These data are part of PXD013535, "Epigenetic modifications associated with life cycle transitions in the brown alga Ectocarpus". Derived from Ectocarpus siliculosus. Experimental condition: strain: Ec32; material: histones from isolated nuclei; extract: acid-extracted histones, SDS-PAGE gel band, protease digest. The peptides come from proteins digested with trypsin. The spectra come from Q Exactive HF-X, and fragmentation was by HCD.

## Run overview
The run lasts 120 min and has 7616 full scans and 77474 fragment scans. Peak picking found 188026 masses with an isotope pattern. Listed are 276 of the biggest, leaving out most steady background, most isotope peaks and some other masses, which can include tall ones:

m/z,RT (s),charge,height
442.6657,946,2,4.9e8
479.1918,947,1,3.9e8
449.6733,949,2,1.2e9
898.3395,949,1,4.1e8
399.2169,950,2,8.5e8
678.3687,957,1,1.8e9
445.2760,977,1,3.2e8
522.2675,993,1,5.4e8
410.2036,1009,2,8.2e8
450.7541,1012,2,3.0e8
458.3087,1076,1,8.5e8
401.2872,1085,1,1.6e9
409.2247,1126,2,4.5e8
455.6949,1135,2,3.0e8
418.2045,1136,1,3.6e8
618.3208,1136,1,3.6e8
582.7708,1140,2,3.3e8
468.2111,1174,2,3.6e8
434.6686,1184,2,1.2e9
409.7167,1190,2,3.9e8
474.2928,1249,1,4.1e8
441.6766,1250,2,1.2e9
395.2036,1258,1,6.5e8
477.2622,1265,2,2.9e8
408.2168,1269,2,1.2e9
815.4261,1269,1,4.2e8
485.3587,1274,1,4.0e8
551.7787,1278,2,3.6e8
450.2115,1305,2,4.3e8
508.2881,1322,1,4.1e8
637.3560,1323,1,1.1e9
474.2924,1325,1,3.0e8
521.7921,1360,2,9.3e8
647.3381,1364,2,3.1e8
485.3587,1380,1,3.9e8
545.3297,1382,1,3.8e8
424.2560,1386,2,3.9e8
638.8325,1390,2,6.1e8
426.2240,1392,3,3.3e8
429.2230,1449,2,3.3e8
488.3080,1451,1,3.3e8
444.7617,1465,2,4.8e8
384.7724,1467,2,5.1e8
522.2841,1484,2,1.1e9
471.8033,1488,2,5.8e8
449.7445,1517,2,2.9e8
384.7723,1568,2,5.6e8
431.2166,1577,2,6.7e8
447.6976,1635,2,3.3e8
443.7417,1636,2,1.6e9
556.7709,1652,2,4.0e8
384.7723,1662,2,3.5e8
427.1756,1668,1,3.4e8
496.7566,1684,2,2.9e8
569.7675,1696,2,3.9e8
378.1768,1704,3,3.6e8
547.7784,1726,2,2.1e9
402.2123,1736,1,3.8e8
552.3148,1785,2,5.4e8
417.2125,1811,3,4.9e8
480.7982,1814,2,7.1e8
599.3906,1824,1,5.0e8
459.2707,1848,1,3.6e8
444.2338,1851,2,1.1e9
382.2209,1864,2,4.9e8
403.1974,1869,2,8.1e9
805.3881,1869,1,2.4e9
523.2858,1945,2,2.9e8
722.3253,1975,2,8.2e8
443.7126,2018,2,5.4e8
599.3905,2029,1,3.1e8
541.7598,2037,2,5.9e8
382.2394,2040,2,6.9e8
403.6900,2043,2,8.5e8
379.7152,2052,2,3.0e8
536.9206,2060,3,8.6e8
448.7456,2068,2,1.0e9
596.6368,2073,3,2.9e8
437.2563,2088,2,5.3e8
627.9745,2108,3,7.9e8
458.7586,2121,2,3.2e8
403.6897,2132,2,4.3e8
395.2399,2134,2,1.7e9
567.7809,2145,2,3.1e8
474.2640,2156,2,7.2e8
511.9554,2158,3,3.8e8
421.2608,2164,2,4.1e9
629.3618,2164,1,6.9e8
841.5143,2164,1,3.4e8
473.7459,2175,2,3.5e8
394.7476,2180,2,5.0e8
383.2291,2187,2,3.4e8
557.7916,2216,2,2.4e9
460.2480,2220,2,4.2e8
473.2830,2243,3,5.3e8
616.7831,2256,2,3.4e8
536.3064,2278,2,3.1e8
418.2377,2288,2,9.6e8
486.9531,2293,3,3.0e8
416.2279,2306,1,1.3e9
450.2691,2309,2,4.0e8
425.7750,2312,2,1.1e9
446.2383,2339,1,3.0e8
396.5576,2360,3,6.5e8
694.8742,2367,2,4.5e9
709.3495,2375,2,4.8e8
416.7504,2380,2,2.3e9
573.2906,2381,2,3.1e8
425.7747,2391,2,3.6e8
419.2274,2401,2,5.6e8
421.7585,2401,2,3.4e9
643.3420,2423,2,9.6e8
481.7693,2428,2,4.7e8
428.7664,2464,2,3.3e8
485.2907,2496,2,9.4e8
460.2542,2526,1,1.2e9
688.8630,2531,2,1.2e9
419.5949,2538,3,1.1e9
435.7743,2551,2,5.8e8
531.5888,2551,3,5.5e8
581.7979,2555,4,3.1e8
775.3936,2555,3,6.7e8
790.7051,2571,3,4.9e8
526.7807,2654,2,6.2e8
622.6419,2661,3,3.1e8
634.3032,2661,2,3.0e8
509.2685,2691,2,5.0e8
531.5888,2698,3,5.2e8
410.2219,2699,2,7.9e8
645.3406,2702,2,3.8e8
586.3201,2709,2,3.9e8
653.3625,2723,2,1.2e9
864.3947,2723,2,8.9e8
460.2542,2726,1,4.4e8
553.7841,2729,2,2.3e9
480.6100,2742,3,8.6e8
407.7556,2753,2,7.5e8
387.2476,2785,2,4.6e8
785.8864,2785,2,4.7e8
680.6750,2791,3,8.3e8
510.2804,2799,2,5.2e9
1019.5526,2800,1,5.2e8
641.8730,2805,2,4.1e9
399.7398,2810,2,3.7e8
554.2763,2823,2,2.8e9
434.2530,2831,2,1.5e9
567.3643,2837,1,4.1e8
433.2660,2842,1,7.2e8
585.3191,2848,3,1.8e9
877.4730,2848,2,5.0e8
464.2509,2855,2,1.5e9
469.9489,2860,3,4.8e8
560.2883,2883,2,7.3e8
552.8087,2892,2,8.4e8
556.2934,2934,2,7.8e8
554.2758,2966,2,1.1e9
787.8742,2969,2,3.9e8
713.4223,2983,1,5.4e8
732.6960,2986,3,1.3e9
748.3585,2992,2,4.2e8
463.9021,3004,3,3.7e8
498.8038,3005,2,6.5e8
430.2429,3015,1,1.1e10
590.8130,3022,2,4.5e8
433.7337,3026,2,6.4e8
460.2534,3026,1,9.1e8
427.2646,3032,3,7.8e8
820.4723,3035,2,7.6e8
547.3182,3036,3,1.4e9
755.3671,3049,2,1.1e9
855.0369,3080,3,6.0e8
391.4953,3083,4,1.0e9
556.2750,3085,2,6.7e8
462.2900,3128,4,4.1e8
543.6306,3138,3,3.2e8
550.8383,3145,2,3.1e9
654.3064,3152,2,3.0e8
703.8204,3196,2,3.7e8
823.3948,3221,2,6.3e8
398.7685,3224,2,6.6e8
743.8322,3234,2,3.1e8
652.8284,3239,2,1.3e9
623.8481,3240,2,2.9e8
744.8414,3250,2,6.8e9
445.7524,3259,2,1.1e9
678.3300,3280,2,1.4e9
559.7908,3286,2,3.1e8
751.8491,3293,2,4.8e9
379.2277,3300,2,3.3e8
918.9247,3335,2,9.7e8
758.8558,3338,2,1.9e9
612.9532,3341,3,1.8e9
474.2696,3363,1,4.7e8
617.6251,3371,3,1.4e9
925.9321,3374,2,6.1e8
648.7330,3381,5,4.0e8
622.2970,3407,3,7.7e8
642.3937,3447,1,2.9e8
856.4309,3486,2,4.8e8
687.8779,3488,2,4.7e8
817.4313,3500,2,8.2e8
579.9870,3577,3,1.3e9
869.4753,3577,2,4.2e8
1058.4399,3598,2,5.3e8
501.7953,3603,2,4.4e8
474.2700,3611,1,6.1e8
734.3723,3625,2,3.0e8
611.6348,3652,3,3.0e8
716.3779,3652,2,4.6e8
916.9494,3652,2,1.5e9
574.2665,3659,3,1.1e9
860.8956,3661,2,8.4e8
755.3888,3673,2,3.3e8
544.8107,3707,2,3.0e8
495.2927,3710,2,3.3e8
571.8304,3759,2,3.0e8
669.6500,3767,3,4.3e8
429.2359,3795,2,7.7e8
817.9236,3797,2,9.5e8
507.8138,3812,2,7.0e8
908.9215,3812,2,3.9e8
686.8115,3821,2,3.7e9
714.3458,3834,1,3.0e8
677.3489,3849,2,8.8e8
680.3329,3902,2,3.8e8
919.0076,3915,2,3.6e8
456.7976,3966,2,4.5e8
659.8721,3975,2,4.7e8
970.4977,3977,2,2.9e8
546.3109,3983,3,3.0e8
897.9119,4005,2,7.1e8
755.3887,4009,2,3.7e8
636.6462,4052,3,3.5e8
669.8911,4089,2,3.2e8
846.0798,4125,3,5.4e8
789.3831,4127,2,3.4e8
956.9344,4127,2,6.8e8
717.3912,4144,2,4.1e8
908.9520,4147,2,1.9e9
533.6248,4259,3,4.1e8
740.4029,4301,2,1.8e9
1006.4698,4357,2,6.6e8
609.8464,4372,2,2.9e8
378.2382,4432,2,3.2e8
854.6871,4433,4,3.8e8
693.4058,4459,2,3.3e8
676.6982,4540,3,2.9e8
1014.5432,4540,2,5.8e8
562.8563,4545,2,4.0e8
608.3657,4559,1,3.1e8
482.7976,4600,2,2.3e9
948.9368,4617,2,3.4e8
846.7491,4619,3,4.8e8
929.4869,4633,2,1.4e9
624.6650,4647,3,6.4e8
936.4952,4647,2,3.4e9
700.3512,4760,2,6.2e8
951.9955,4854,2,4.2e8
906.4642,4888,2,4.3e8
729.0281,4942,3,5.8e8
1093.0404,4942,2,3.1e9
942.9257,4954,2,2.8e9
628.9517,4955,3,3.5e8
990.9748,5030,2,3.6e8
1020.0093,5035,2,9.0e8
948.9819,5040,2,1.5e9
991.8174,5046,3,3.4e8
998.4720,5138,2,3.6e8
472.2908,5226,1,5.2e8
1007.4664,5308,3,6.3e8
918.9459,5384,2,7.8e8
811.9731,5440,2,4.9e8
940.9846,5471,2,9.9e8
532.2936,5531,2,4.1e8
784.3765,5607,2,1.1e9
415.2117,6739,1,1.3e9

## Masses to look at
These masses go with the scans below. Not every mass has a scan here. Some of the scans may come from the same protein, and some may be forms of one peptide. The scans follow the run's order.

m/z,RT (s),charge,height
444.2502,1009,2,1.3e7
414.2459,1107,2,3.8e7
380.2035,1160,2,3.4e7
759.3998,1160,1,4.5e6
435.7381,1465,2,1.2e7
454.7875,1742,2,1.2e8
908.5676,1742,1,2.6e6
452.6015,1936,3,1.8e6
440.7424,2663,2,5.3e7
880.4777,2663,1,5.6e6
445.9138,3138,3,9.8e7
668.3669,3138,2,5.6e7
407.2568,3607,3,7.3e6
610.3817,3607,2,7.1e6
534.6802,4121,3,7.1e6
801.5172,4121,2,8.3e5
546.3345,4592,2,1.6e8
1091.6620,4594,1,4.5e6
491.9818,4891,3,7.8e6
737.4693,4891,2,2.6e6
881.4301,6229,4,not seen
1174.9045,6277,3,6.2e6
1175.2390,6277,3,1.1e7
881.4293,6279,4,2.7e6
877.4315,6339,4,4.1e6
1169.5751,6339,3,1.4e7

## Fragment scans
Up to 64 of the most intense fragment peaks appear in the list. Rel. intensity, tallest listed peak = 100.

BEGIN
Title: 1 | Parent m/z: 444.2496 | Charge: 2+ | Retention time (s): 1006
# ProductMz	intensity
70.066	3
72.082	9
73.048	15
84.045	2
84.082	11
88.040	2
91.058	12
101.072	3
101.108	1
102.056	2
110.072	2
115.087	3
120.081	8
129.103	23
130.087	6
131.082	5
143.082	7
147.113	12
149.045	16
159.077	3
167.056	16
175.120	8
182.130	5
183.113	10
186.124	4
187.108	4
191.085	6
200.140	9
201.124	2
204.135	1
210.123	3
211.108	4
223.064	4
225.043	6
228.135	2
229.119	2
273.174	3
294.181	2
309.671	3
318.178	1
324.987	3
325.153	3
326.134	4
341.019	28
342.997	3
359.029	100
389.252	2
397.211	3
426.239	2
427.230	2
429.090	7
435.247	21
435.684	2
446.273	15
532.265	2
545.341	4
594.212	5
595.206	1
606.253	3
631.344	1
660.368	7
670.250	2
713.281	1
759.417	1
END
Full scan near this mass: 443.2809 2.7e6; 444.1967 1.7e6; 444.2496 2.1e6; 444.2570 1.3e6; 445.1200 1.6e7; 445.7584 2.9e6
Leading candidate: QVDVGGGKK
Posterior probability: 0.98
Protein: 40S ribosomal protein S7 (Esi_0055_0017, D7G463)
Ion assignments: y1 +K = 147.113, y4 +GGK = 389.252, y5 +G = 446.273, y6 +V = 545.341, y6^2 = 273.174, y7 +D = 660.368, b2 +QV = 228.135, y1-18 = 129.103, y1-17 = 130.087, b2-18 = 210.123, b2-17 = 211.108, b3-18 = 325.153, b3-17 = 326.134, a1 = 101.072, a2 = 200.140, precursor-18^2 = 435.247, imm. V = 72.082, imm. Q-17 = 84.045, imm. K-17 = 84.082, imm. D = 88.040, imm. K = 101.108

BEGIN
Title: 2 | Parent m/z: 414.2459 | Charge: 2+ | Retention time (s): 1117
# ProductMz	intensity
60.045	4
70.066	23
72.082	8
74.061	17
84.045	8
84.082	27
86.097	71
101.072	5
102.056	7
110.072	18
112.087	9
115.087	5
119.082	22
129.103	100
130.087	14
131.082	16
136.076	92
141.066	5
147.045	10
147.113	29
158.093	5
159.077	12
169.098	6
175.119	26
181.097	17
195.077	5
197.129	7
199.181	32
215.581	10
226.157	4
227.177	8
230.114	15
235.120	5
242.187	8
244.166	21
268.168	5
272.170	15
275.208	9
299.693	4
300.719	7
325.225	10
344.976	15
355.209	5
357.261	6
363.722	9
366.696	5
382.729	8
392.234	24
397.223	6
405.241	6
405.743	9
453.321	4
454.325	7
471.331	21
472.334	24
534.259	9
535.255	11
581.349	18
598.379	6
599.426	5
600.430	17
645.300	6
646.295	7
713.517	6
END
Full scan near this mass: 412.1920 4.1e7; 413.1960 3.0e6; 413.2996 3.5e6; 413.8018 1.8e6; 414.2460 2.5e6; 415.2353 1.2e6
Leading candidate: TQGIRPR
Posterior probability: 0.30
Not ruled out: none of these 0.70
Protein: 40S ribosomal protein S7 (Esi_0055_0017, D7G463), if the peptide is right
Ion assignments: y1 +R = 175.119, y2 +P = 272.170, y5 +GIR = 598.379, y5^2 = 299.693, y6^2 +Q = 363.722, b2 +TQ = 230.114, y1-17 = 158.093, y5-17 = 581.349, y6-17^2 = 355.209, a1 = 74.061, precursor-18^2 = 405.241, imm. P = 70.066, imm. Q-17 = 84.045, imm. L/I = 86.097, imm. Q = 101.072, imm. R-17 = 112.087

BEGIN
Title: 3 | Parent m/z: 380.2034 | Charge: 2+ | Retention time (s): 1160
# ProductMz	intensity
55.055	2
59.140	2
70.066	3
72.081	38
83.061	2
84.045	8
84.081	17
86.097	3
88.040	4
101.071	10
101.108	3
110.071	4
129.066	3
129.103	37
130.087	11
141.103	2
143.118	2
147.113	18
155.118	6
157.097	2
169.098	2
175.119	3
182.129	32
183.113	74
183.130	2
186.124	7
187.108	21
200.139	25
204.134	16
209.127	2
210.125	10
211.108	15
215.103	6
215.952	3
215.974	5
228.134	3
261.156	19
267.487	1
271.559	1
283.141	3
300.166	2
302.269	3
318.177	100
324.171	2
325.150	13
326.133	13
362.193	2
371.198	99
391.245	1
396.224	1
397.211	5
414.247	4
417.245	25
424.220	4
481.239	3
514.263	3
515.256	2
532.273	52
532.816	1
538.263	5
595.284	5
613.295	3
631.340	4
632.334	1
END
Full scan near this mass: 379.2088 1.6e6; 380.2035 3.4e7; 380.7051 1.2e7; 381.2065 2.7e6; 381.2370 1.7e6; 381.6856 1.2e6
Compared with scan 1, the neutral mass is about 128.09 Da lighter. The peaks in common include that scan's b2 and y1. Moved by the same mass, divided by the ion's charge: that scan's y4 to 261.156 (y3 here), y5 to 318.177 (y4 here), y6 to 417.245 (y5 here), y6^2 to 209.127 (y5^2 here), y7 to 532.273 (y6 here).
Leading candidate: QVDVGGGK
Posterior probability: 0.99
Protein: 40S ribosomal protein S7 (Esi_0055_0017, D7G463)
Ion assignments: y1 +K = 147.113, y2 +G = 204.134, y3 +G = 261.156, y4 +G = 318.177, y5 +V = 417.245, y5^2 = 209.127, y6 +D = 532.273, y7 +V = 631.340, b2 +QV = 228.134, b7 = 613.295, y1-18 = 129.103, y1-17 = 130.087, y2-18 = 186.124, y2-17 = 187.108, y4-18 = 300.166, y6-18 = 514.263, b2-18 = 210.125, b2-17 = 211.108, b3-18 = 325.150, b3-17 = 326.133, b4-18 = 424.220, b5-18 = 481.239, b6-18 = 538.263, b7-18 = 595.284, a1 = 101.071, a2 = 200.139, precursor-18^2 = 371.198, int. VG = 157.097, int. VD = 215.103, imm. V = 72.081, imm. Q-17 = 84.045, imm. K-17 = 84.081, imm. D = 88.040, imm. K = 101.108

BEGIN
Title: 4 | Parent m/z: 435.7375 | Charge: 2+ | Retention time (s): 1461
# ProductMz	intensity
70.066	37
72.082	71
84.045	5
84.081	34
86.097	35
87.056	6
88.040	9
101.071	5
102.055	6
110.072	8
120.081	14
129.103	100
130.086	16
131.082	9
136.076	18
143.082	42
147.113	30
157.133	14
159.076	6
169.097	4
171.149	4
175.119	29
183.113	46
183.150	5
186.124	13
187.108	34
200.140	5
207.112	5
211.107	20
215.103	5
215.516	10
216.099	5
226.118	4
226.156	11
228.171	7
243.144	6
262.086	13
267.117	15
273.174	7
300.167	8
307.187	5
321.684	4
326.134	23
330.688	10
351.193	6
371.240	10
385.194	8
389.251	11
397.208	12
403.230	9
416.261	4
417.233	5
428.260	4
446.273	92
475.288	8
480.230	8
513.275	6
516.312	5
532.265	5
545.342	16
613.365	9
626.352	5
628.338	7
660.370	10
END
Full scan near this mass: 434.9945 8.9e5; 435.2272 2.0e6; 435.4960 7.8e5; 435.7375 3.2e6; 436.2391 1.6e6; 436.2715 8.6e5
Relative to scan 1, this peptide measures about 17.02 Da lighter. Recurring here: scan 1's y1, y4, y5, y6, y6^2 and y7. Moved by the same mass: scan 1's b2 to 211.107.
Leading candidate: [-17.0265]-QVDVGGGKK
Posterior probability: 0.99
Protein: 40S ribosomal protein S7 (Esi_0055_0017, D7G463)
Ion assignments: y1 +K = 147.113, y4 +GGK = 389.251, y5 +G = 446.273, y6 +V = 545.342, y6^2 = 273.174, y7 +D = 660.370, y7^2 = 330.688, b2 +[-17.0265]-QV = 211.107, b3 +D = 326.134, y1-18 = 129.103, y1-17 = 130.086, y4-18 = 371.240, y7-18^2 = 321.684, a1 = 84.045, a2 = 183.113, int. GGK = 243.144, int. GGGK = 300.167, imm. V = 72.082, imm. K-17 = 84.081, imm. D = 88.040, imm. Q = 101.071

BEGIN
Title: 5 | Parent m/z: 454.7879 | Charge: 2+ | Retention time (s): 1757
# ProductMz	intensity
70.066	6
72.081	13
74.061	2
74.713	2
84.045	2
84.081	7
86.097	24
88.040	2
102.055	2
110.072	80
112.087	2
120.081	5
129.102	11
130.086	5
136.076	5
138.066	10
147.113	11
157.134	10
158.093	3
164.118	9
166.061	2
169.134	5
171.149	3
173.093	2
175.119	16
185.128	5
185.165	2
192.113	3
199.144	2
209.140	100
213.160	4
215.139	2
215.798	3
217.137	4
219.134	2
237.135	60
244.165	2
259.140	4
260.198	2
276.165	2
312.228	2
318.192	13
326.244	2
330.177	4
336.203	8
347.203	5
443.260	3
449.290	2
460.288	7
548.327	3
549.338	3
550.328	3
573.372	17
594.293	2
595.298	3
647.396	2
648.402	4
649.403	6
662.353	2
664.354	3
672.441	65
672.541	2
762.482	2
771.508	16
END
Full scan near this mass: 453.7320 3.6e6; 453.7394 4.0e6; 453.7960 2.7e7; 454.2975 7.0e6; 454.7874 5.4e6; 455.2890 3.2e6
Leading candidate: HVVIIATR
Posterior probability: 0.99
Protein: 40S ribosomal protein S7 (Esi_0055_0017, D7G463)
Ion assignments: y1 +R = 175.119, y2 +T = 276.165, y3 +A = 347.203, y4 +I = 460.288, y5 +I = 573.372, y6 +V = 672.441, y7 +V = 771.508, b2 +HV = 237.135, b3 +V = 336.203, b4 +I = 449.290, y1-17 = 158.093, y2-17 = 259.140, y3-17 = 330.177, y4-17 = 443.260, b3-18 = 318.192, a2 = 209.140, int. IA-28 = 157.134, int. VV-28 = 171.149, int. AT = 173.093, int. IA = 185.128, int. VI-28 = 185.165, int. VV = 199.144, int. VI = 213.160, int. VVI = 312.228, int. VII = 326.244, imm. V = 72.081, imm. T = 74.061, imm. L/I = 86.097, imm. H = 110.072, imm. R-17 = 112.087

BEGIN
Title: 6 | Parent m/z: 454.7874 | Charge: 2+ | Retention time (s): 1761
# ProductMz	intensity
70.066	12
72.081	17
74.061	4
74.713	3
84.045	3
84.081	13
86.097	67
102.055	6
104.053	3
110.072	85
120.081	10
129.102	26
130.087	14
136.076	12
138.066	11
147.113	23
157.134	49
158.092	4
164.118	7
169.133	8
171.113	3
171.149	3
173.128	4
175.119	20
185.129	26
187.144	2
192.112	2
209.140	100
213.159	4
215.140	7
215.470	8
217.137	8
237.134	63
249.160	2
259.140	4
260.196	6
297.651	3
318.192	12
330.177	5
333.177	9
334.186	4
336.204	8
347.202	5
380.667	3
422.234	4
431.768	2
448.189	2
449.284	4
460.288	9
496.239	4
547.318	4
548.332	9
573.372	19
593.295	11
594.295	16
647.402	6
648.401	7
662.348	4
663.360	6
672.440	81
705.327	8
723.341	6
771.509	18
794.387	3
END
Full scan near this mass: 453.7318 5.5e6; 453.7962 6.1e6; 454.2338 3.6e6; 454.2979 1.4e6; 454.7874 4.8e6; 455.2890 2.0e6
Same precursor as scan 5 and at about the same time. Recurring here: scan 5's b3, b4, y1, y3, y4, y5, y6 and y7.
Leading candidate: HVVIIATR
Posterior probability: 0.99
Protein: 40S ribosomal protein S7 (Esi_0055_0017, D7G463)
Ion assignments: y1 +R = 175.119, y3 +AT = 347.202, y4 +I = 460.288, y5 +I = 573.372, y6 +V = 672.440, y7 +V = 771.509, b2 +HV = 237.134, b3 +V = 336.204, b4 +I = 449.284, y1-17 = 158.092, y2-17 = 259.140, y3-17 = 330.177, b3-18 = 318.192, a2 = 209.140, int. IA-28 = 157.134, int. IA = 185.129, int. VI = 213.159, imm. V = 72.081, imm. T = 74.061, imm. L/I = 86.097, imm. H = 110.072

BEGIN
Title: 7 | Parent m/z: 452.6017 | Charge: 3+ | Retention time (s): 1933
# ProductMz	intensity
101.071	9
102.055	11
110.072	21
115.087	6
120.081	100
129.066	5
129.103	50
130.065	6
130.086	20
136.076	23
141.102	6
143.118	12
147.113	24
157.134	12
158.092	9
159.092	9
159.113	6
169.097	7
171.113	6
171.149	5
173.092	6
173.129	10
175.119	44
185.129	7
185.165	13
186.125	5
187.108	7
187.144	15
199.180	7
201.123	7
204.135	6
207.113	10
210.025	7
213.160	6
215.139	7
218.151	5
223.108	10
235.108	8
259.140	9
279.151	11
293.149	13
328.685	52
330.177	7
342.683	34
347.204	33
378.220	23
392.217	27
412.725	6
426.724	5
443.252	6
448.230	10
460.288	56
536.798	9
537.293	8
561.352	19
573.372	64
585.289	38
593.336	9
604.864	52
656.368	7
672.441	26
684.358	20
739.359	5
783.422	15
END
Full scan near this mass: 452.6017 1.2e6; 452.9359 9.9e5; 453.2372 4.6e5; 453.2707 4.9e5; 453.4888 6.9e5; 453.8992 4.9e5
Compared with scan 5, this peptide measures about 447.22 Da heavier. The peaks in common include that scan's y1, y3, y4, y5 and y6. Shifted by that mass: scan 5's b2 to 684.358 (b6 here), b3 to 783.422 (b7 here).
Leading candidate: FSGRHVVIIATR
Posterior probability: 0.99
Protein: 40S ribosomal protein S7 (Esi_0055_0017, D7G463)
Ion assignments: y1 +R = 175.119, y3 +AT = 347.204, y4 +I = 460.288, y5 +I = 573.372, y6 +V = 672.441, y10^2 = 561.352, y11^2 +S = 604.864, b2 +FS = 235.108, b4 +GR = 448.230, b5 +H = 585.289, b5^2 = 293.149, b6 +V = 684.358, b6^2 = 342.683, b7 +V = 783.422, b7^2 = 392.217, y1-17 = 158.092, y2-17 = 259.140, y3-17 = 330.177, a2 = 207.113, a6 = 656.368, int. IA-28 = 157.134, int. AT = 173.092, int. IA = 185.129, int. VI-28 = 185.165, int. VI = 213.160, imm. H = 110.072, imm. F = 120.081

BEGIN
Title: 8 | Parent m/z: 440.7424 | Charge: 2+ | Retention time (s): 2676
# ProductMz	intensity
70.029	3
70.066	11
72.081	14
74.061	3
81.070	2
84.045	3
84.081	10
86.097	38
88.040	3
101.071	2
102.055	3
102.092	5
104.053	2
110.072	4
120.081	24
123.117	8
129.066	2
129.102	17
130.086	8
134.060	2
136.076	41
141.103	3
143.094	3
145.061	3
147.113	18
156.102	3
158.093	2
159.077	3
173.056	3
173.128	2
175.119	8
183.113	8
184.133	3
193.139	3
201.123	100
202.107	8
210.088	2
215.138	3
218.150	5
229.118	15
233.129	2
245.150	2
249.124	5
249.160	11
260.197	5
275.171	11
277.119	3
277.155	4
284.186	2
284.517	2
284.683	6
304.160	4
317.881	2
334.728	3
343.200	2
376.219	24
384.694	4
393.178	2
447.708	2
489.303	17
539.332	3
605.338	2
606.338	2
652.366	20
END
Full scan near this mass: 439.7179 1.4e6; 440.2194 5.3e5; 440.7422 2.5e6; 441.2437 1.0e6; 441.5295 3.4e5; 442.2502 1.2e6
Leading candidate: DLYITGAK
Posterior probability: 0.99
Protein: 40S ribosomal protein S7 (Esi_0055_0017, D7G463)
Ion assignments: y1 +K = 147.113, y2 +A = 218.150, y3 +G = 275.171, y4 +T = 376.219, y5 +I = 489.303, y6 +Y = 652.366, b2 +DL = 229.118, y1-18 = 129.102, y1-17 = 130.086, a1 = 88.040, a2 = 201.123, int. GA-28 = 101.071, int. GA = 129.066, int. TG = 159.077, int. IT = 215.138, int. LY-28 = 249.160, int. LY = 277.155, int. ITGA = 343.200, imm. T = 74.061, imm. K-17 = 84.081, imm. L/I = 86.097, imm. Y = 136.076

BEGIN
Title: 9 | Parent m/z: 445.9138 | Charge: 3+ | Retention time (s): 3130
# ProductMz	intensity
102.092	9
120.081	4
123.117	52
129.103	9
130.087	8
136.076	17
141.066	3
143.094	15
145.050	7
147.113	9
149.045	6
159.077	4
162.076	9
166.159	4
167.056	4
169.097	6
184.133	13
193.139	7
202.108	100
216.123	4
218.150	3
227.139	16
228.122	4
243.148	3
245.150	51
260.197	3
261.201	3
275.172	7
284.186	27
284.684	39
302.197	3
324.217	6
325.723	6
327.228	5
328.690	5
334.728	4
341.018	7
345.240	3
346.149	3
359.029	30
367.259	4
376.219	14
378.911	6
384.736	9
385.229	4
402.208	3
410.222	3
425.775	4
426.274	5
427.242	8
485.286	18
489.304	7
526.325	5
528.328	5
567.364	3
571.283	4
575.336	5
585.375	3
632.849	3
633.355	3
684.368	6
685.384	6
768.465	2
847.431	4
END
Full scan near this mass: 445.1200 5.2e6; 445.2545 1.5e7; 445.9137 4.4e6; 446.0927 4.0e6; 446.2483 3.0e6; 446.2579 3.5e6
Relative to scan 8, the neutral mass is about 455.25 Da heavier. The peaks in common include that scan's y1, y2, y3, y4 and y5. Moved by the same mass: that scan's b2 to 684.368 (b6 here).
Leading candidate: ADIRDLYITGAK
Posterior probability: 0.90
Protein: 40S ribosomal protein S7 (Esi_0055_0017, D7G463)
Ion assignments: y1 +K = 147.113, y2 +A = 218.150, y3 +G = 275.172, y4 +T = 376.219, y5 +I = 489.304, y10^2 = 575.336, y11^2 +D = 632.849, b5 = 571.283, b6 +L = 684.368, b7 +Y = 847.431, y1-18 = 129.103, y1-17 = 130.087, a2 = 159.077, imm. Y = 136.076, y11^2 M+1 = 633.355

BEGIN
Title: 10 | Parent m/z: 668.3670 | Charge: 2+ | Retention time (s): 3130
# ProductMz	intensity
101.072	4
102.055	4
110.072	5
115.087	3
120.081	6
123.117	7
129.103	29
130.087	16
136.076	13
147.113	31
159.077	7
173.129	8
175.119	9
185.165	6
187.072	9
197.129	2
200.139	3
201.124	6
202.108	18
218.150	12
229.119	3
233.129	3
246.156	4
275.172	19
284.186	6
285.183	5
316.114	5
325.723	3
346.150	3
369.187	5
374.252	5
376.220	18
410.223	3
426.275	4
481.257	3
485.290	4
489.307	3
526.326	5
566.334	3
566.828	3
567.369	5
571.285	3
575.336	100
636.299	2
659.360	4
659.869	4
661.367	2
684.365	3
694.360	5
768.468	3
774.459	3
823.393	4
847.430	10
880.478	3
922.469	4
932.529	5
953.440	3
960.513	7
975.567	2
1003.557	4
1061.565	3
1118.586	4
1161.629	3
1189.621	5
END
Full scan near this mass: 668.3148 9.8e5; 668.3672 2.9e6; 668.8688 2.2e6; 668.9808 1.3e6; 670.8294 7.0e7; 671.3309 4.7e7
The same neutral mass as scan 9, in a different charge state and at about the same time. Shared peaks include scan 9's b6, b7, y1, y2, y3, y4, y5 and y10^2.
Leading candidate: ADIRDLYITGAK
Posterior probability: 0.99
Protein: 40S ribosomal protein S7 (Esi_0055_0017, D7G463)
Ion assignments: y1 +K = 147.113, y2 +A = 218.150, y3 +G = 275.172, y4 +T = 376.220, y5 +I = 489.307, y8 +DLY = 880.478, y10^2 +IR = 575.336, b2 +AD = 187.072, b5 +IRD = 571.285, b6 +L = 684.365, b7 +Y = 847.430, b8 +I = 960.513, b9 +T = 1061.565, b10 +G = 1118.586, b11 +A = 1189.621, y1-18 = 129.103, y1-17 = 130.087, y2-18 = 200.139, y2-17 = 201.124, y10-18^2 = 566.334, y10-17^2 = 566.828, a2 = 159.077, a11 = 1161.629, precursor-18^2 = 659.360, int. DI = 229.119, imm. Y = 136.076

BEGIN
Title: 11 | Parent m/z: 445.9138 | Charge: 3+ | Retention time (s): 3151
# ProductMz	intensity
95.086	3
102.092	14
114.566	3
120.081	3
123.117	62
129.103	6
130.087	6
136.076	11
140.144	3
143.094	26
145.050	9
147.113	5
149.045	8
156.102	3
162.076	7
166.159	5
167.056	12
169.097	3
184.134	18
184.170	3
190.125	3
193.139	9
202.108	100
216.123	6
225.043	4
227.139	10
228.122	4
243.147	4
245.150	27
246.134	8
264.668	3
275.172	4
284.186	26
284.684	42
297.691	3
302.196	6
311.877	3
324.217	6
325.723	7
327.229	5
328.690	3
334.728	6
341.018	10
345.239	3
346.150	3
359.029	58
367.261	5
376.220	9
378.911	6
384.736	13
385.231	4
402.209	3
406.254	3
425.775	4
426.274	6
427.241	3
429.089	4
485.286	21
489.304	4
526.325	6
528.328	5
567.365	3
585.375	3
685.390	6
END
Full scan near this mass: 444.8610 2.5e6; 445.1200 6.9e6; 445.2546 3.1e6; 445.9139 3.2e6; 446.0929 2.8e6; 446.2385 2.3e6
The same precursor as scan 9 and at about the same time. Recurring here: scan 9's y1, y3, y4 and y5.
Leading candidate: ADIRDLYITGAK
Posterior probability: 0.90
Protein: 40S ribosomal protein S7 (Esi_0055_0017, D7G463)
Ion assignments: y1 +K = 147.113, y3 +GA = 275.172, y4 +T = 376.220, y5 +I = 489.304, y1-18 = 129.103, y1-17 = 130.087, imm. Y = 136.076

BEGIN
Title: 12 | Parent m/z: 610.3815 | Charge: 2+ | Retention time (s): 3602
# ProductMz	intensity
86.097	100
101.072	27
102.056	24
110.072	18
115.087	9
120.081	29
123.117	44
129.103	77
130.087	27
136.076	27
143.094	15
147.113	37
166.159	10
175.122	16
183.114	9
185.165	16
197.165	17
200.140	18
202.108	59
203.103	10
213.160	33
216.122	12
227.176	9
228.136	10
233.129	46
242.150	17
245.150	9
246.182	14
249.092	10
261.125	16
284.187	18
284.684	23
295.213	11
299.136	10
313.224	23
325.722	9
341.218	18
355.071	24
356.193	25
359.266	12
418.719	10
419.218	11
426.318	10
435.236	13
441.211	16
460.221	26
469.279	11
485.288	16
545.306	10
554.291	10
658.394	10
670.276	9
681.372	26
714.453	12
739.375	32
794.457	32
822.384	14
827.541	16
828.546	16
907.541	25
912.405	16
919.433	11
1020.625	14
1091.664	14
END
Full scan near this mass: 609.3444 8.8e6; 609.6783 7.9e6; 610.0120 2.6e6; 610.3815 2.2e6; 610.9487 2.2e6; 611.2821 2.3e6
Leading candidate: KAIIIFVPYR
Posterior probability: 0.99
Protein: 40S ribosomal protein S7 (Esi_0055_0017, D7G463)
Ion assignments: y1 +R = 175.122, y3 +PY = 435.236, y5 +FV = 681.372, y6 +I = 794.457, y7 +I = 907.541, y8 +I = 1020.625, y9 +A = 1091.664, b2 +KA = 200.140, b3 +I = 313.224, b2-17 = 183.114, b3-18 = 295.213, imm. L/I = 86.097, imm. F = 120.081, imm. Y = 136.076
Probably mixed in: TTTHIGQPYLQNILVK, charge 3, m/z 609.34; its peaks: y1 = 147.113, b2 = 203.103, y2 = 246.182, y3 = 359.266, b4 = 441.211, b5 = 554.291, y6 = 714.453, b7 = 739.375, y7 = 827.541

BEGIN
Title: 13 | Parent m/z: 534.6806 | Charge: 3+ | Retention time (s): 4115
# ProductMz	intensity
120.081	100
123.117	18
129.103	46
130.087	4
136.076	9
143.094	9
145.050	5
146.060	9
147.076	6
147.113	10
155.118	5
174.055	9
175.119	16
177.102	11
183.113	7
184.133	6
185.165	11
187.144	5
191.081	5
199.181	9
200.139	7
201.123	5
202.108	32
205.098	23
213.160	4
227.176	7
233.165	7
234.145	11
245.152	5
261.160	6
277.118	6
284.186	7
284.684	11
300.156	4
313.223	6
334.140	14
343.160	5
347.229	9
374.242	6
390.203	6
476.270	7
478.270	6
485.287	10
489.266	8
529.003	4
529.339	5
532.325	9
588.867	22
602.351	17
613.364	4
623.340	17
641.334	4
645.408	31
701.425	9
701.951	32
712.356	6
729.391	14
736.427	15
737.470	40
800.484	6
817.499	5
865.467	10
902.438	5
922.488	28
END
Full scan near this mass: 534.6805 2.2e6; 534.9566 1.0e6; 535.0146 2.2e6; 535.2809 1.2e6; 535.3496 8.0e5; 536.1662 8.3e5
Compared with scan 12, this peptide measures about 382.27 Da heavier. Shared peaks include that scan's b2, b3 and y1. Shifted by that mass: scan 12's y3 to 817.499 (y6 here).
Leading candidate: KAIIIFVPYRLLR
Posterior probability: 0.99
Protein: 40S ribosomal protein S7 (Esi_0055_0017, D7G463)
Ion assignments: y1 +R = 175.119, y6 = 817.499, y8^2 +FV = 532.325, y9^2 +I = 588.867, y10^2 +I = 645.408, y11^2 +I = 701.951, y12^2 +A = 737.470, b2 +KA = 200.139, b3 +I = 313.223, y6-17 = 800.484, b2-17 = 183.113, precursor-17^3 = 529.003, int. IIF = 374.242, imm. F = 120.081, imm. Y = 136.076, precursor-17^3 M+1 = 529.339

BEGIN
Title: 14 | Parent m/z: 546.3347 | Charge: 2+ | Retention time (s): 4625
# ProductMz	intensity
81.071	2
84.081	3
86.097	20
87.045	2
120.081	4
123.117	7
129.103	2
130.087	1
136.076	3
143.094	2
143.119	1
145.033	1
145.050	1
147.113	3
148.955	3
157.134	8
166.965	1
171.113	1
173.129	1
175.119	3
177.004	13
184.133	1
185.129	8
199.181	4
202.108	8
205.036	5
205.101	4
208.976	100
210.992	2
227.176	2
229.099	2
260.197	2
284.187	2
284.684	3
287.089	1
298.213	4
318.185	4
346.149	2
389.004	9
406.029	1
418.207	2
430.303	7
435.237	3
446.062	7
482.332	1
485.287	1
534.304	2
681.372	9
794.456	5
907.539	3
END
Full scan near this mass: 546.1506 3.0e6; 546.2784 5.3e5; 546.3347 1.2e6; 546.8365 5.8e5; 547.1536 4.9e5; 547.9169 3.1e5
Relative to scan 12, the neutral mass is about 128.09 Da lighter. The peaks in common include that scan's y1, y3, y5, y6 and y7. Shifted by that mass: that scan's b3 to 185.129 (b2 here).
Leading candidate: AIIIFVPYR
Posterior probability: 0.99
Protein: 40S ribosomal protein S7 (Esi_0055_0017, D7G463)
Ion assignments: y1 +R = 175.119, y3 +PY = 435.237, y4 +V = 534.304, y5 +F = 681.372, y6 +I = 794.456, y7 +I = 907.539, b2 +AI = 185.129, b3 +I = 298.213, y3-17 = 418.207, a2 = 157.134, imm. L/I = 86.097, imm. F = 120.081, imm. Y = 136.076

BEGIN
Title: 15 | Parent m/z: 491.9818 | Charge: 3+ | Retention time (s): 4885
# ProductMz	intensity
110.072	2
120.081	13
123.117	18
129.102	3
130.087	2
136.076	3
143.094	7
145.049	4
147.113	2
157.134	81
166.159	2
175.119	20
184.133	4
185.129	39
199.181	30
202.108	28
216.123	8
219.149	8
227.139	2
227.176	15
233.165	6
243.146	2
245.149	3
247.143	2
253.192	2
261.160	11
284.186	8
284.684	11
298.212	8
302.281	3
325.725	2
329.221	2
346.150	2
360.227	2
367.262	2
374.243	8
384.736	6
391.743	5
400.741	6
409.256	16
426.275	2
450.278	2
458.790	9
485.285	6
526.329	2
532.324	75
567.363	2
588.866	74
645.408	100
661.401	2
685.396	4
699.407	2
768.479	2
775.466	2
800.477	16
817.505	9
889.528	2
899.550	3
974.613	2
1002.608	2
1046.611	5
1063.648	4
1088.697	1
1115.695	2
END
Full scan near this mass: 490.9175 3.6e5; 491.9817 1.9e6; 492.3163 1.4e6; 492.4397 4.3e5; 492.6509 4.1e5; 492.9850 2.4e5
Compared with scan 13, this peptide measures about 128.10 Da lighter. Recurring here: that scan's y1, y6, y8^2, y9^2 and y10^2. Shifted by that mass: that scan's b3 to 185.129 (b2 here).
Leading candidate: AIIIFVPYRLLR
Posterior probability: 0.99
Protein: 40S ribosomal protein S7 (Esi_0055_0017, D7G463)
Ion assignments: y1 +R = 175.119, y6 = 817.505, y6^2 = 409.256, y7^2 +V = 458.790, y8 +F = 1063.648, y8^2 = 532.324, y9^2 +I = 588.866, y10^2 +I = 645.408, b2 +AI = 185.129, b3 +I = 298.212, y6-17 = 800.477, y6-17^2 = 400.741, y7-17^2 = 450.278, y8-17 = 1046.611, a2 = 157.134, int. II-28 = 199.181, int. FV-28 = 219.149, int. II = 227.176, int. IF-28 = 233.165, int. FV = 247.143, int. IF = 261.160, int. IFV = 360.227, int. IIF = 374.243, imm. F = 120.081, imm. Y = 136.076

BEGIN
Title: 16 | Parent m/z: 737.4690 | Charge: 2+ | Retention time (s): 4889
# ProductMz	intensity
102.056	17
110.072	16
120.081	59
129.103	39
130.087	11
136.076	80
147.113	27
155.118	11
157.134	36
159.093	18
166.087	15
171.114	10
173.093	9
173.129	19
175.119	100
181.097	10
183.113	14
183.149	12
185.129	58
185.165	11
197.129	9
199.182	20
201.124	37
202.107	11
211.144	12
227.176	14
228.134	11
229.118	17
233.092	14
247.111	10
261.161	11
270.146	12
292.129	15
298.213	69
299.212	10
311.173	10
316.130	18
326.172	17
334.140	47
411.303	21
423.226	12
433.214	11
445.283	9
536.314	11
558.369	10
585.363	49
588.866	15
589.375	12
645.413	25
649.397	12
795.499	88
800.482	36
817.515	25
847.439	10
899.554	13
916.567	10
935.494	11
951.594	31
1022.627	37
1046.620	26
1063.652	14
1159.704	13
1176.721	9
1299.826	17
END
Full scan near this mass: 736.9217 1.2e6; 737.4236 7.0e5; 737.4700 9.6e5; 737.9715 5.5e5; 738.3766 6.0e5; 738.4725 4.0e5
The same neutral mass as scan 15, in a different charge state and at about the same time. Shared peaks include that scan's b2, b3, y1, y6, y8, y9^2 and y10^2.
Leading candidate: AIIIFVPYRLLR
Posterior probability: 0.99
Protein: 40S ribosomal protein S7 (Esi_0055_0017, D7G463)
Ion assignments: y1 +R = 175.119, y6 = 817.515, y7 +V = 916.567, y8 +F = 1063.652, y9 +I = 1176.721, y9^2 = 588.866, y10^2 +I = 645.413, b2 +AI = 185.129, b3 +I = 298.213, b4 +I = 411.303, b5 +F = 558.369, b11 = 1299.826, y6-17 = 800.482, y8-17 = 1046.620, y9-17 = 1159.704, b8-18 = 899.554, b10-17^2 = 585.363, a2 = 157.134, int. VP = 197.129, int. II-28 = 199.182, int. II = 227.176, int. IF = 261.161, imm. F = 120.081, imm. Y = 136.076

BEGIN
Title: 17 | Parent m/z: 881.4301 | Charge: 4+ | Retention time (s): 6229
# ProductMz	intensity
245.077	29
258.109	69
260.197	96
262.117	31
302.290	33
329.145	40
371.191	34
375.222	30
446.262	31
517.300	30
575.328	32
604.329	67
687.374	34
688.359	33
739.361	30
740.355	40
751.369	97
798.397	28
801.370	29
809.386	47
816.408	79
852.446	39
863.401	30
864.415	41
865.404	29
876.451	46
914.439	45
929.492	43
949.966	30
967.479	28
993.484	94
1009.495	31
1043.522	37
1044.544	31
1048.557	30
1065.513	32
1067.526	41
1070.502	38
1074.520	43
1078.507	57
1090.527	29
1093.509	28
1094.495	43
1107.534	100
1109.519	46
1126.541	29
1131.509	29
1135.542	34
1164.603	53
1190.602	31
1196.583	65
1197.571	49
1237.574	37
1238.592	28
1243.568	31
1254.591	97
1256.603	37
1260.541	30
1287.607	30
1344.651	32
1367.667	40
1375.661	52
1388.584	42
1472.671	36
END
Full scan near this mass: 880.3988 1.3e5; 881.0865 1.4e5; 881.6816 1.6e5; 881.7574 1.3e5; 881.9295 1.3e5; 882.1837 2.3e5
Leading candidate: IVKPEGQEADEFEQQVAQELFNLEM[+15.9949]SAADIK
Posterior probability: 0.99
Protein: 40S ribosomal protein S7 (Esi_0055_0017, D7G463)
Ion assignments: y2 +IK = 260.197, y3 +D = 375.222, y4 +A = 446.262, y5 +A = 517.300, y6 +S = 604.329, y7 +M[+15.9949] = 751.369, y9 +LE = 993.484, y10 +N = 1107.534, y11 +F = 1254.591, y12 +L = 1367.667, y19^2 = 1090.527, b10 = 1067.526, b11 +E = 1196.583, b13 +FE = 1472.671, b16^2 +QQV = 914.439, b17^2 +A = 949.966, b19^2 +QE = 1078.507, y8-64 = 816.408, y9-64 = 929.492, y11-64 = 1190.602, y11-17 = 1237.574, y13-17^2 = 740.355, b20-17^2 = 1126.541, b22-18^2 = 1256.603, int. DE = 245.077, int. QE = 258.109, int. FN = 262.117, int. QEA = 329.145, int. QEL = 371.191

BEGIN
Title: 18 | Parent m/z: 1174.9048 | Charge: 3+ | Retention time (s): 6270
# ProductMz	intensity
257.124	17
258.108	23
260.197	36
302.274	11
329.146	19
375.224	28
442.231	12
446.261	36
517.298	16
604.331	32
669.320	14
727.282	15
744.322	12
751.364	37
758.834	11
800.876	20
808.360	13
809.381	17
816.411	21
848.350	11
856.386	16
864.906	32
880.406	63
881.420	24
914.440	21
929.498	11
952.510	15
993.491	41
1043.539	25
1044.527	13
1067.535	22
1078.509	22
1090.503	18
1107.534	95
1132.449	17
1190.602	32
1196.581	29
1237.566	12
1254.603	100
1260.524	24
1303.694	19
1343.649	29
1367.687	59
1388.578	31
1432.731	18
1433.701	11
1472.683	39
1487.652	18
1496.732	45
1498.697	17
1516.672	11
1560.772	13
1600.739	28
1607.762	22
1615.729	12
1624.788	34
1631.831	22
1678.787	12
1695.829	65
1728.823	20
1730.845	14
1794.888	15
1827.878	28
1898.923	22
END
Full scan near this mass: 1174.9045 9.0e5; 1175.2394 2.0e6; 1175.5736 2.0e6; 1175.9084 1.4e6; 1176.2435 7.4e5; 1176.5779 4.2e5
Same neutral mass as scan 17, in a different charge state. The peaks in common include that scan's y4, y5, y6, y7, y9, y10, y11 and y12.
Leading candidate: IVKPEGQEADEFEQQVAQELFNLEM[+15.9949]SAADIK
Posterior probability: 0.99
Protein: 40S ribosomal protein S7 (Esi_0055_0017, D7G463)
Ion assignments: y2 +IK = 260.197, y3 +D = 375.224, y4 +A = 446.261, y5 +A = 517.298, y6 +S = 604.331, y7 +M[+15.9949] = 751.364, y8 +E = 880.406, y9 +L = 993.491, y10 +N = 1107.534, y11 +F = 1254.603, y12 +L = 1367.687, y13 +E = 1496.732, y14 +Q = 1624.788, y15 +A = 1695.829, y16 +V = 1794.888, b9 = 952.510, b10 +D = 1067.535, b11 +E = 1196.581, b12 +F = 1343.649, b13 +E = 1472.683, b14 +Q = 1600.739, b14^2 = 800.876, b15^2 +Q = 864.906, b16 +V = 1827.878, b16^2 = 914.440, b17 +A = 1898.923, b19^2 +QE = 1078.509, y8-64 = 816.411, y9-64 = 929.498, y10-64 = 1043.539, y10-17 = 1090.503, y11-64 = 1190.602, y11-17 = 1237.566, y12-64 = 1303.694, y13-64 = 1432.731, y14-17 = 1607.762, y15-64 = 1631.831, y15-17 = 1678.787, b15-17^2 = 856.386, int. QQ = 257.124, int. QE = 258.108, int. QEA = 329.146, int. AQEL = 442.231

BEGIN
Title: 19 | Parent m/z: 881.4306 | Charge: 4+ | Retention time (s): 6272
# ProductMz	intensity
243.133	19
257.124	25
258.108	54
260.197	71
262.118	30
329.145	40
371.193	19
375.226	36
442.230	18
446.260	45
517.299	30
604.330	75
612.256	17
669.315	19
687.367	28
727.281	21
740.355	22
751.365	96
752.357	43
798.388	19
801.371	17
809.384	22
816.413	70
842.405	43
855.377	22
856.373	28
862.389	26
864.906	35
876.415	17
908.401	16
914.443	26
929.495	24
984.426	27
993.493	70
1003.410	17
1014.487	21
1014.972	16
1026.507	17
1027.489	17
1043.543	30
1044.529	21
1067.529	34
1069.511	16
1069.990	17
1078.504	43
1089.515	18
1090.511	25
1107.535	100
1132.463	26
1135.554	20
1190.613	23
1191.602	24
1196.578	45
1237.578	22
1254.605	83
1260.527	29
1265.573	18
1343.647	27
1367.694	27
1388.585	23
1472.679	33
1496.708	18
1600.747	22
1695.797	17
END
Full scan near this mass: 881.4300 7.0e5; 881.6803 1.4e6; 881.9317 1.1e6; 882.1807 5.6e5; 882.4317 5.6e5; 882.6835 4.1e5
Same neutral mass as scan 18, at another charge and at about the same time. Shared peaks include scan 18's y4, y5, y6, y7, y9, y10, y11 and y12.
Leading candidate: IVKPEGQEADEFEQQVAQELFNLEM[+15.9949]SAADIK
Posterior probability: 0.99
Protein: 40S ribosomal protein S7 (Esi_0055_0017, D7G463)
Ion assignments: y2 +IK = 260.197, y3 +D = 375.226, y4 +A = 446.260, y5 +A = 517.299, y6 +S = 604.330, y7 +M[+15.9949] = 751.365, y9 +LE = 993.493, y10 +N = 1107.535, y11 +F = 1254.605, y12 +L = 1367.694, b10 = 1067.529, b11 +E = 1196.578, b12 +F = 1343.647, b13 +E = 1472.679, b14 +Q = 1600.747, b15^2 +Q = 864.906, b16^2 +V = 914.443, b19^2 +AQE = 1078.504, y7-64 = 687.367, y8-64 = 816.413, y8-18 = 862.389, y9-64 = 929.495, y10-64 = 1043.543, y10-18 = 1089.515, y11-17 = 1237.578, y13-17^2 = 740.355, b19-18^2 = 1069.511, b19-17^2 = 1069.990, int. EL = 243.133, int. QQ = 257.124, int. QE = 258.108, int. FN = 262.118, int. QEA = 329.145, int. QEL = 371.193, int. AQEL = 442.230

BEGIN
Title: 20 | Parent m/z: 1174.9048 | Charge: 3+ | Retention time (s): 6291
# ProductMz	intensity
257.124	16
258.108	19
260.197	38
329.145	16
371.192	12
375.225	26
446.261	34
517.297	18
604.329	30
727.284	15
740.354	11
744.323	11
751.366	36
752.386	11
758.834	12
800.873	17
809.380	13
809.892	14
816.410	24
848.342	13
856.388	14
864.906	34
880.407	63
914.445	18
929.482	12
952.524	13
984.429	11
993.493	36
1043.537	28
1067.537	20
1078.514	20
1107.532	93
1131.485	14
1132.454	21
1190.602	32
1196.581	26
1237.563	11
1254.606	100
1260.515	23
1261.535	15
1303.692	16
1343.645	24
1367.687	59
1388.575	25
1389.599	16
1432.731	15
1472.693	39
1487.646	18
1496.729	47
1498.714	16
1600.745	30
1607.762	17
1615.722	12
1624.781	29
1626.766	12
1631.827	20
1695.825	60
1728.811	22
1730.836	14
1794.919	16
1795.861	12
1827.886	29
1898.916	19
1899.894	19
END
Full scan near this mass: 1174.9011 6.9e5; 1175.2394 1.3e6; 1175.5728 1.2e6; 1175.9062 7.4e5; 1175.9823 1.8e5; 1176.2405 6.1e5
The same precursor as scan 18 and at about the same time. The peaks in common include scan 18's y8, y9, y10, y11, y12, y13, y14 and y15.
Leading candidate: IVKPEGQEADEFEQQVAQELFNLEM[+15.9949]SAADIK
Posterior probability: 0.99
Protein: 40S ribosomal protein S7 (Esi_0055_0017, D7G463)
Ion assignments: y2 +IK = 260.197, y3 +D = 375.225, y4 +A = 446.261, y5 +A = 517.297, y6 +S = 604.329, y7 +M[+15.9949] = 751.366, y8 +E = 880.407, y9 +L = 993.493, y10 +N = 1107.532, y11 +F = 1254.606, y12 +L = 1367.687, y13 +E = 1496.729, y14 +Q = 1624.781, y15 +A = 1695.825, b10 = 1067.537, b11 +E = 1196.581, b12 +F = 1343.645, b13 +E = 1472.693, b14 +Q = 1600.745, b14^2 = 800.873, b15 +Q = 1728.811, b15^2 = 864.906, b16 +V = 1827.886, b16^2 = 914.445, b17 +A = 1898.916, b19^2 +QE = 1078.514, y8-64 = 816.410, y10-64 = 1043.537, y11-64 = 1190.602, y11-17 = 1237.563, y12-64 = 1303.692, y13-64 = 1432.731, y13-17^2 = 740.354, y14-17 = 1607.762, y15-64 = 1631.827, b15-17^2 = 856.388, int. QQ = 257.124, int. QE = 258.108, int. QEA = 329.145, int. QEL = 371.192

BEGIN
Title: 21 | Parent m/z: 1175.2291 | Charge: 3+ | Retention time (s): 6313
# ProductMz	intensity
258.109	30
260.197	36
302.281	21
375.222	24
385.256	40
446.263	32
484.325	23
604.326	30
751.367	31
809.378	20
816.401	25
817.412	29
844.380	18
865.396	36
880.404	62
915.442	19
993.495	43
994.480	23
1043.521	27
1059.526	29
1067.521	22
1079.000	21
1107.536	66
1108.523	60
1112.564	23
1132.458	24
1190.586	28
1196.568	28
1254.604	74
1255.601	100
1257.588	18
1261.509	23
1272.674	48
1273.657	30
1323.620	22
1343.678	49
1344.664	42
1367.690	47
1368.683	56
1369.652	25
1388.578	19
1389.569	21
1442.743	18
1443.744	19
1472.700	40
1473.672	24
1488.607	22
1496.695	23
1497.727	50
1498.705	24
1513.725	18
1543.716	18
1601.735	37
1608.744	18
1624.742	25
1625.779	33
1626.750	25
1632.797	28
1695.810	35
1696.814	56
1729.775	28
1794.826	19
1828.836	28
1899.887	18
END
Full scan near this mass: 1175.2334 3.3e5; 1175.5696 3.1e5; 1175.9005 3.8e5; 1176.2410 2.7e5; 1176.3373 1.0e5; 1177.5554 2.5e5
Compared with scan 19, the neutral mass is about 0.97 Da heavier. Shared peaks include that scan's y3, y4, y6, y7, y9, y10, y11 and y12. Moved by the same mass, divided by the ion's charge: that scan's b14 to 1601.735, b15^2 to 865.396, b19^2 to 1079.000.
Leading candidate: IVKPEGQEADEFEQ[+0.9840]QVAQELFNLEM[+15.9949]SAADIK
Posterior probability: 0.80
Not ruled out: IVKPEGQEADEFEQQ[+0.9840]VAQELFNLEM[+15.9949]SAADIK 0.10
Positional isomers that this scan does not fully resolve.
Protein: 40S ribosomal protein S7 (Esi_0055_0017, D7G463)
Ion assignments (first sequence): y2 +IK = 260.197, y3 +D = 375.222, y4 +A = 446.263, y6 +SA = 604.326, y7 +M[+15.9949] = 751.367, y8 +E = 880.404, y9 +L = 993.495, y10 +N = 1107.536, y11 +F = 1254.604, y12 +L = 1367.690, y15 +AQE = 1695.810, y27^2 = 1543.716, b10 = 1067.521, b11 +E = 1196.568, b13 +FE = 1472.700, b14 +Q[+0.9840] = 1601.735, b15 +Q = 1729.775, b15^2 = 865.396, b16 +V = 1828.836, b17 +A = 1899.887, b19^2 +QE = 1079.000, y30-18^2 = 1696.814, b22-17^2 = 1257.588, int. QE = 258.109, y11 M+1 = 1255.601, y12 M+1 = 1368.683

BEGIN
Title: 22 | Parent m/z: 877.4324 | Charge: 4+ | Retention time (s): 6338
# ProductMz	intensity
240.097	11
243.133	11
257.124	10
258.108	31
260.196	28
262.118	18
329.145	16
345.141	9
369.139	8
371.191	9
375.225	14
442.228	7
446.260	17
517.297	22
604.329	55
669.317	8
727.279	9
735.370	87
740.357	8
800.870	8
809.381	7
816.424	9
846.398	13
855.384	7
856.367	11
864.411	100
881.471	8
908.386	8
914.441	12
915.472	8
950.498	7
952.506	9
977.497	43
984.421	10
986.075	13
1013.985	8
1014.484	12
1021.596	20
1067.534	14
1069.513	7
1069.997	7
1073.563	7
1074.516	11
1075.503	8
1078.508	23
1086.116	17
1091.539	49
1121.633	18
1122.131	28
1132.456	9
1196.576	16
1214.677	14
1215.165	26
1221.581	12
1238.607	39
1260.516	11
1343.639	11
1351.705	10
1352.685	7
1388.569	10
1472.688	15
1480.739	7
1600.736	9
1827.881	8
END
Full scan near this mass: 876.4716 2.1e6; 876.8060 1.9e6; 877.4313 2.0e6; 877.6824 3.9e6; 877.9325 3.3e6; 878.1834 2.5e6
Compared with scan 17, the neutral mass is about 15.99 Da lighter. The peaks in common include scan 17's b13, b16^2, b19^2, y2, y3, y4, y5 and y6. Moved by the same mass: scan 17's y7 to 735.370, y9 to 977.497, y10 to 1091.539, y11 to 1238.607.
Leading candidate: IVKPEGQEADEFEQQVAQELFNLEMSAADIK
Posterior probability: 0.99
Protein: 40S ribosomal protein S7 (Esi_0055_0017, D7G463)
Ion assignments: y2 +IK = 260.196, y3 +D = 375.225, y4 +A = 446.260, y5 +A = 517.297, y6 +S = 604.329, y7 +M = 735.370, y8 +E = 864.411, y9 +L = 977.497, y10 +N = 1091.539, y11 +F = 1238.607, y13 +EL = 1480.739, b8 = 881.471, b9 +A = 952.506, b10 +D = 1067.534, b11 +E = 1196.576, b12 +F = 1343.639, b13 +E = 1472.688, b14 +Q = 1600.736, b14^2 = 800.870, b16 +QV = 1827.881, b16^2 = 914.441, b18^2 +AQ = 1013.985, b19^2 +E = 1078.508, y8-18 = 846.398, y10-17 = 1074.516, y11-17 = 1221.581, b19-18^2 = 1069.513, b19-17^2 = 1069.997, int. QE-18 = 240.097, int. EL = 243.133, int. QQ = 257.124, int. QE = 258.108, int. FN = 262.118, int. QEA = 329.145, int. SAAD = 345.141, int. QEL = 371.191, int. AQEL = 442.228, b18^2 M+1 = 1014.484

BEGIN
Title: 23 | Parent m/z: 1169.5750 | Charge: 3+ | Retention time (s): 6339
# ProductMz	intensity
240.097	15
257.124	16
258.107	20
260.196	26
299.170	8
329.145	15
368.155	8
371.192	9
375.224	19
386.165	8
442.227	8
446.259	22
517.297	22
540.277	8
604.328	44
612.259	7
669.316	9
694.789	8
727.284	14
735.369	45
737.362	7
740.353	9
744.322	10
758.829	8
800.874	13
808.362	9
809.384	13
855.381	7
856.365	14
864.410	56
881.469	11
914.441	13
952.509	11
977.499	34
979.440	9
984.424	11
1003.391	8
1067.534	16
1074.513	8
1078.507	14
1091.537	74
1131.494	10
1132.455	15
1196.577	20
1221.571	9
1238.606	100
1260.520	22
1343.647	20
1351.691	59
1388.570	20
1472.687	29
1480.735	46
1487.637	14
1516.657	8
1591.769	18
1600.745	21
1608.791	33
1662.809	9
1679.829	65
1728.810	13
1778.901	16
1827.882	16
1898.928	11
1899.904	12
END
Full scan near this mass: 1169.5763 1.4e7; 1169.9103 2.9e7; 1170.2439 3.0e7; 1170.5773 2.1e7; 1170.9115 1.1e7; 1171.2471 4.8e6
The same neutral mass as scan 22, at another charge and at about the same time. Shared peaks include scan 22's y5, y6, y7, y8, y9, y10, y11 and y13.
Leading candidate: IVKPEGQEADEFEQQVAQELFNLEMSAADIK
Posterior probability: 0.99
Protein: 40S ribosomal protein S7 (Esi_0055_0017, D7G463)
Ion assignments: y2 +IK = 260.196, y3 +D = 375.224, y4 +A = 446.259, y5 +A = 517.297, y6 +S = 604.328, y7 +M = 735.369, y8 +E = 864.410, y9 +L = 977.499, y10 +N = 1091.537, y11 +F = 1238.606, y12 +L = 1351.691, y13 +E = 1480.735, y14 +Q = 1608.791, y15 +A = 1679.829, y16 +V = 1778.901, b8 = 881.469, b9 +A = 952.509, b10 +D = 1067.534, b11 +E = 1196.577, b12 +F = 1343.647, b13 +E = 1472.687, b14 +Q = 1600.745, b14^2 = 800.874, b15 +Q = 1728.810, b16 +V = 1827.882, b16^2 = 914.441, b19^2 +AQE = 1078.507, y10-17 = 1074.513, y11-17 = 1221.571, y14-17 = 1591.769, y15-17 = 1662.809, int. QE-18 = 240.097, int. QQ = 257.124, int. QE = 258.107, int. QVA = 299.170, int. QEA = 329.145, int. EQQ-18 = 368.155, int. QEL = 371.192, int. EQQ = 386.165, int. AQEL = 442.227, int. PEGQEA = 612.259

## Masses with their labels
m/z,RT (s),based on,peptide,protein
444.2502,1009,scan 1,QVDVGGGKK,40S ribosomal protein S7 (D7G463)
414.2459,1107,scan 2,TQGIRPR (only a guess),"40S ribosomal protein S7 (D7G463), if the peptide is right"
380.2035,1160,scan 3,QVDVGGGK,40S ribosomal protein S7 (D7G463)
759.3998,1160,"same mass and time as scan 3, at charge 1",QVDVGGGK,40S ribosomal protein S7 (D7G463)
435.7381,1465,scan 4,[-17.0265]-QVDVGGGKK,40S ribosomal protein S7 (D7G463)
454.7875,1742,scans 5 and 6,HVVIIATR,40S ribosomal protein S7 (D7G463)
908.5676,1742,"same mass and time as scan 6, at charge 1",HVVIIATR,40S ribosomal protein S7 (D7G463)
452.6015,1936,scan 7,FSGRHVVIIATR,40S ribosomal protein S7 (D7G463)
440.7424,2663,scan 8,DLYITGAK,40S ribosomal protein S7 (D7G463)
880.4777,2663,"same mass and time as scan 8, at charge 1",DLYITGAK,40S ribosomal protein S7 (D7G463)
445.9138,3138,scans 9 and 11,ADIRDLYITGAK,40S ribosomal protein S7 (D7G463)
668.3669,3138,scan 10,ADIRDLYITGAK,40S ribosomal protein S7 (D7G463)
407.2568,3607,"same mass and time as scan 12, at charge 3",KAIIIFVPYR,40S ribosomal protein S7 (D7G463)
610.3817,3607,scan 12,KAIIIFVPYR,40S ribosomal protein S7 (D7G463)
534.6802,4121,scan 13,KAIIIFVPYRLLR,40S ribosomal protein S7 (D7G463)
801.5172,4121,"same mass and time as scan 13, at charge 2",KAIIIFVPYRLLR,40S ribosomal protein S7 (D7G463)
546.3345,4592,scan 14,AIIIFVPYR,40S ribosomal protein S7 (D7G463)
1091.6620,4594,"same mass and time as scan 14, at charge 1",AIIIFVPYR,40S ribosomal protein S7 (D7G463)
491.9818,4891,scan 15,AIIIFVPYRLLR,40S ribosomal protein S7 (D7G463)
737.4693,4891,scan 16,AIIIFVPYRLLR,40S ribosomal protein S7 (D7G463)
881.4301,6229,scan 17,IVKPEGQEADEFEQQVAQELFNLEM[+15.9949]SAADIK,40S ribosomal protein S7 (D7G463)
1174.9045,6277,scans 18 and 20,IVKPEGQEADEFEQQVAQELFNLEM[+15.9949]SAADIK,40S ribosomal protein S7 (D7G463)
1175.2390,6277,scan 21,IVKPEGQEADEFEQ[+0.9840]QVAQELFNLEM[+15.9949]SAADIK (site uncertain),40S ribosomal protein S7 (D7G463)
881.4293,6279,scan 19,IVKPEGQEADEFEQQVAQELFNLEM[+15.9949]SAADIK,40S ribosomal protein S7 (D7G463)
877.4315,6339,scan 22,IVKPEGQEADEFEQQVAQELFNLEMSAADIK,40S ribosomal protein S7 (D7G463)
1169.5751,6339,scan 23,IVKPEGQEADEFEQQVAQELFNLEMSAADIK,40S ribosomal protein S7 (D7G463)

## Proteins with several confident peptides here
- Scans 1, 3, 4, 5, 6, 7, 8, 9, 10, 11, 12, 13, 14, 15, 16, 17, 18, 19, 20, 21, 22 and 23: 11 peptides of 40S ribosomal protein S7 (Esi_0055_0017, D7G463). These scans cover residues 526-589 and 606-617 of its 712 residues. Scan 2 may belong here too.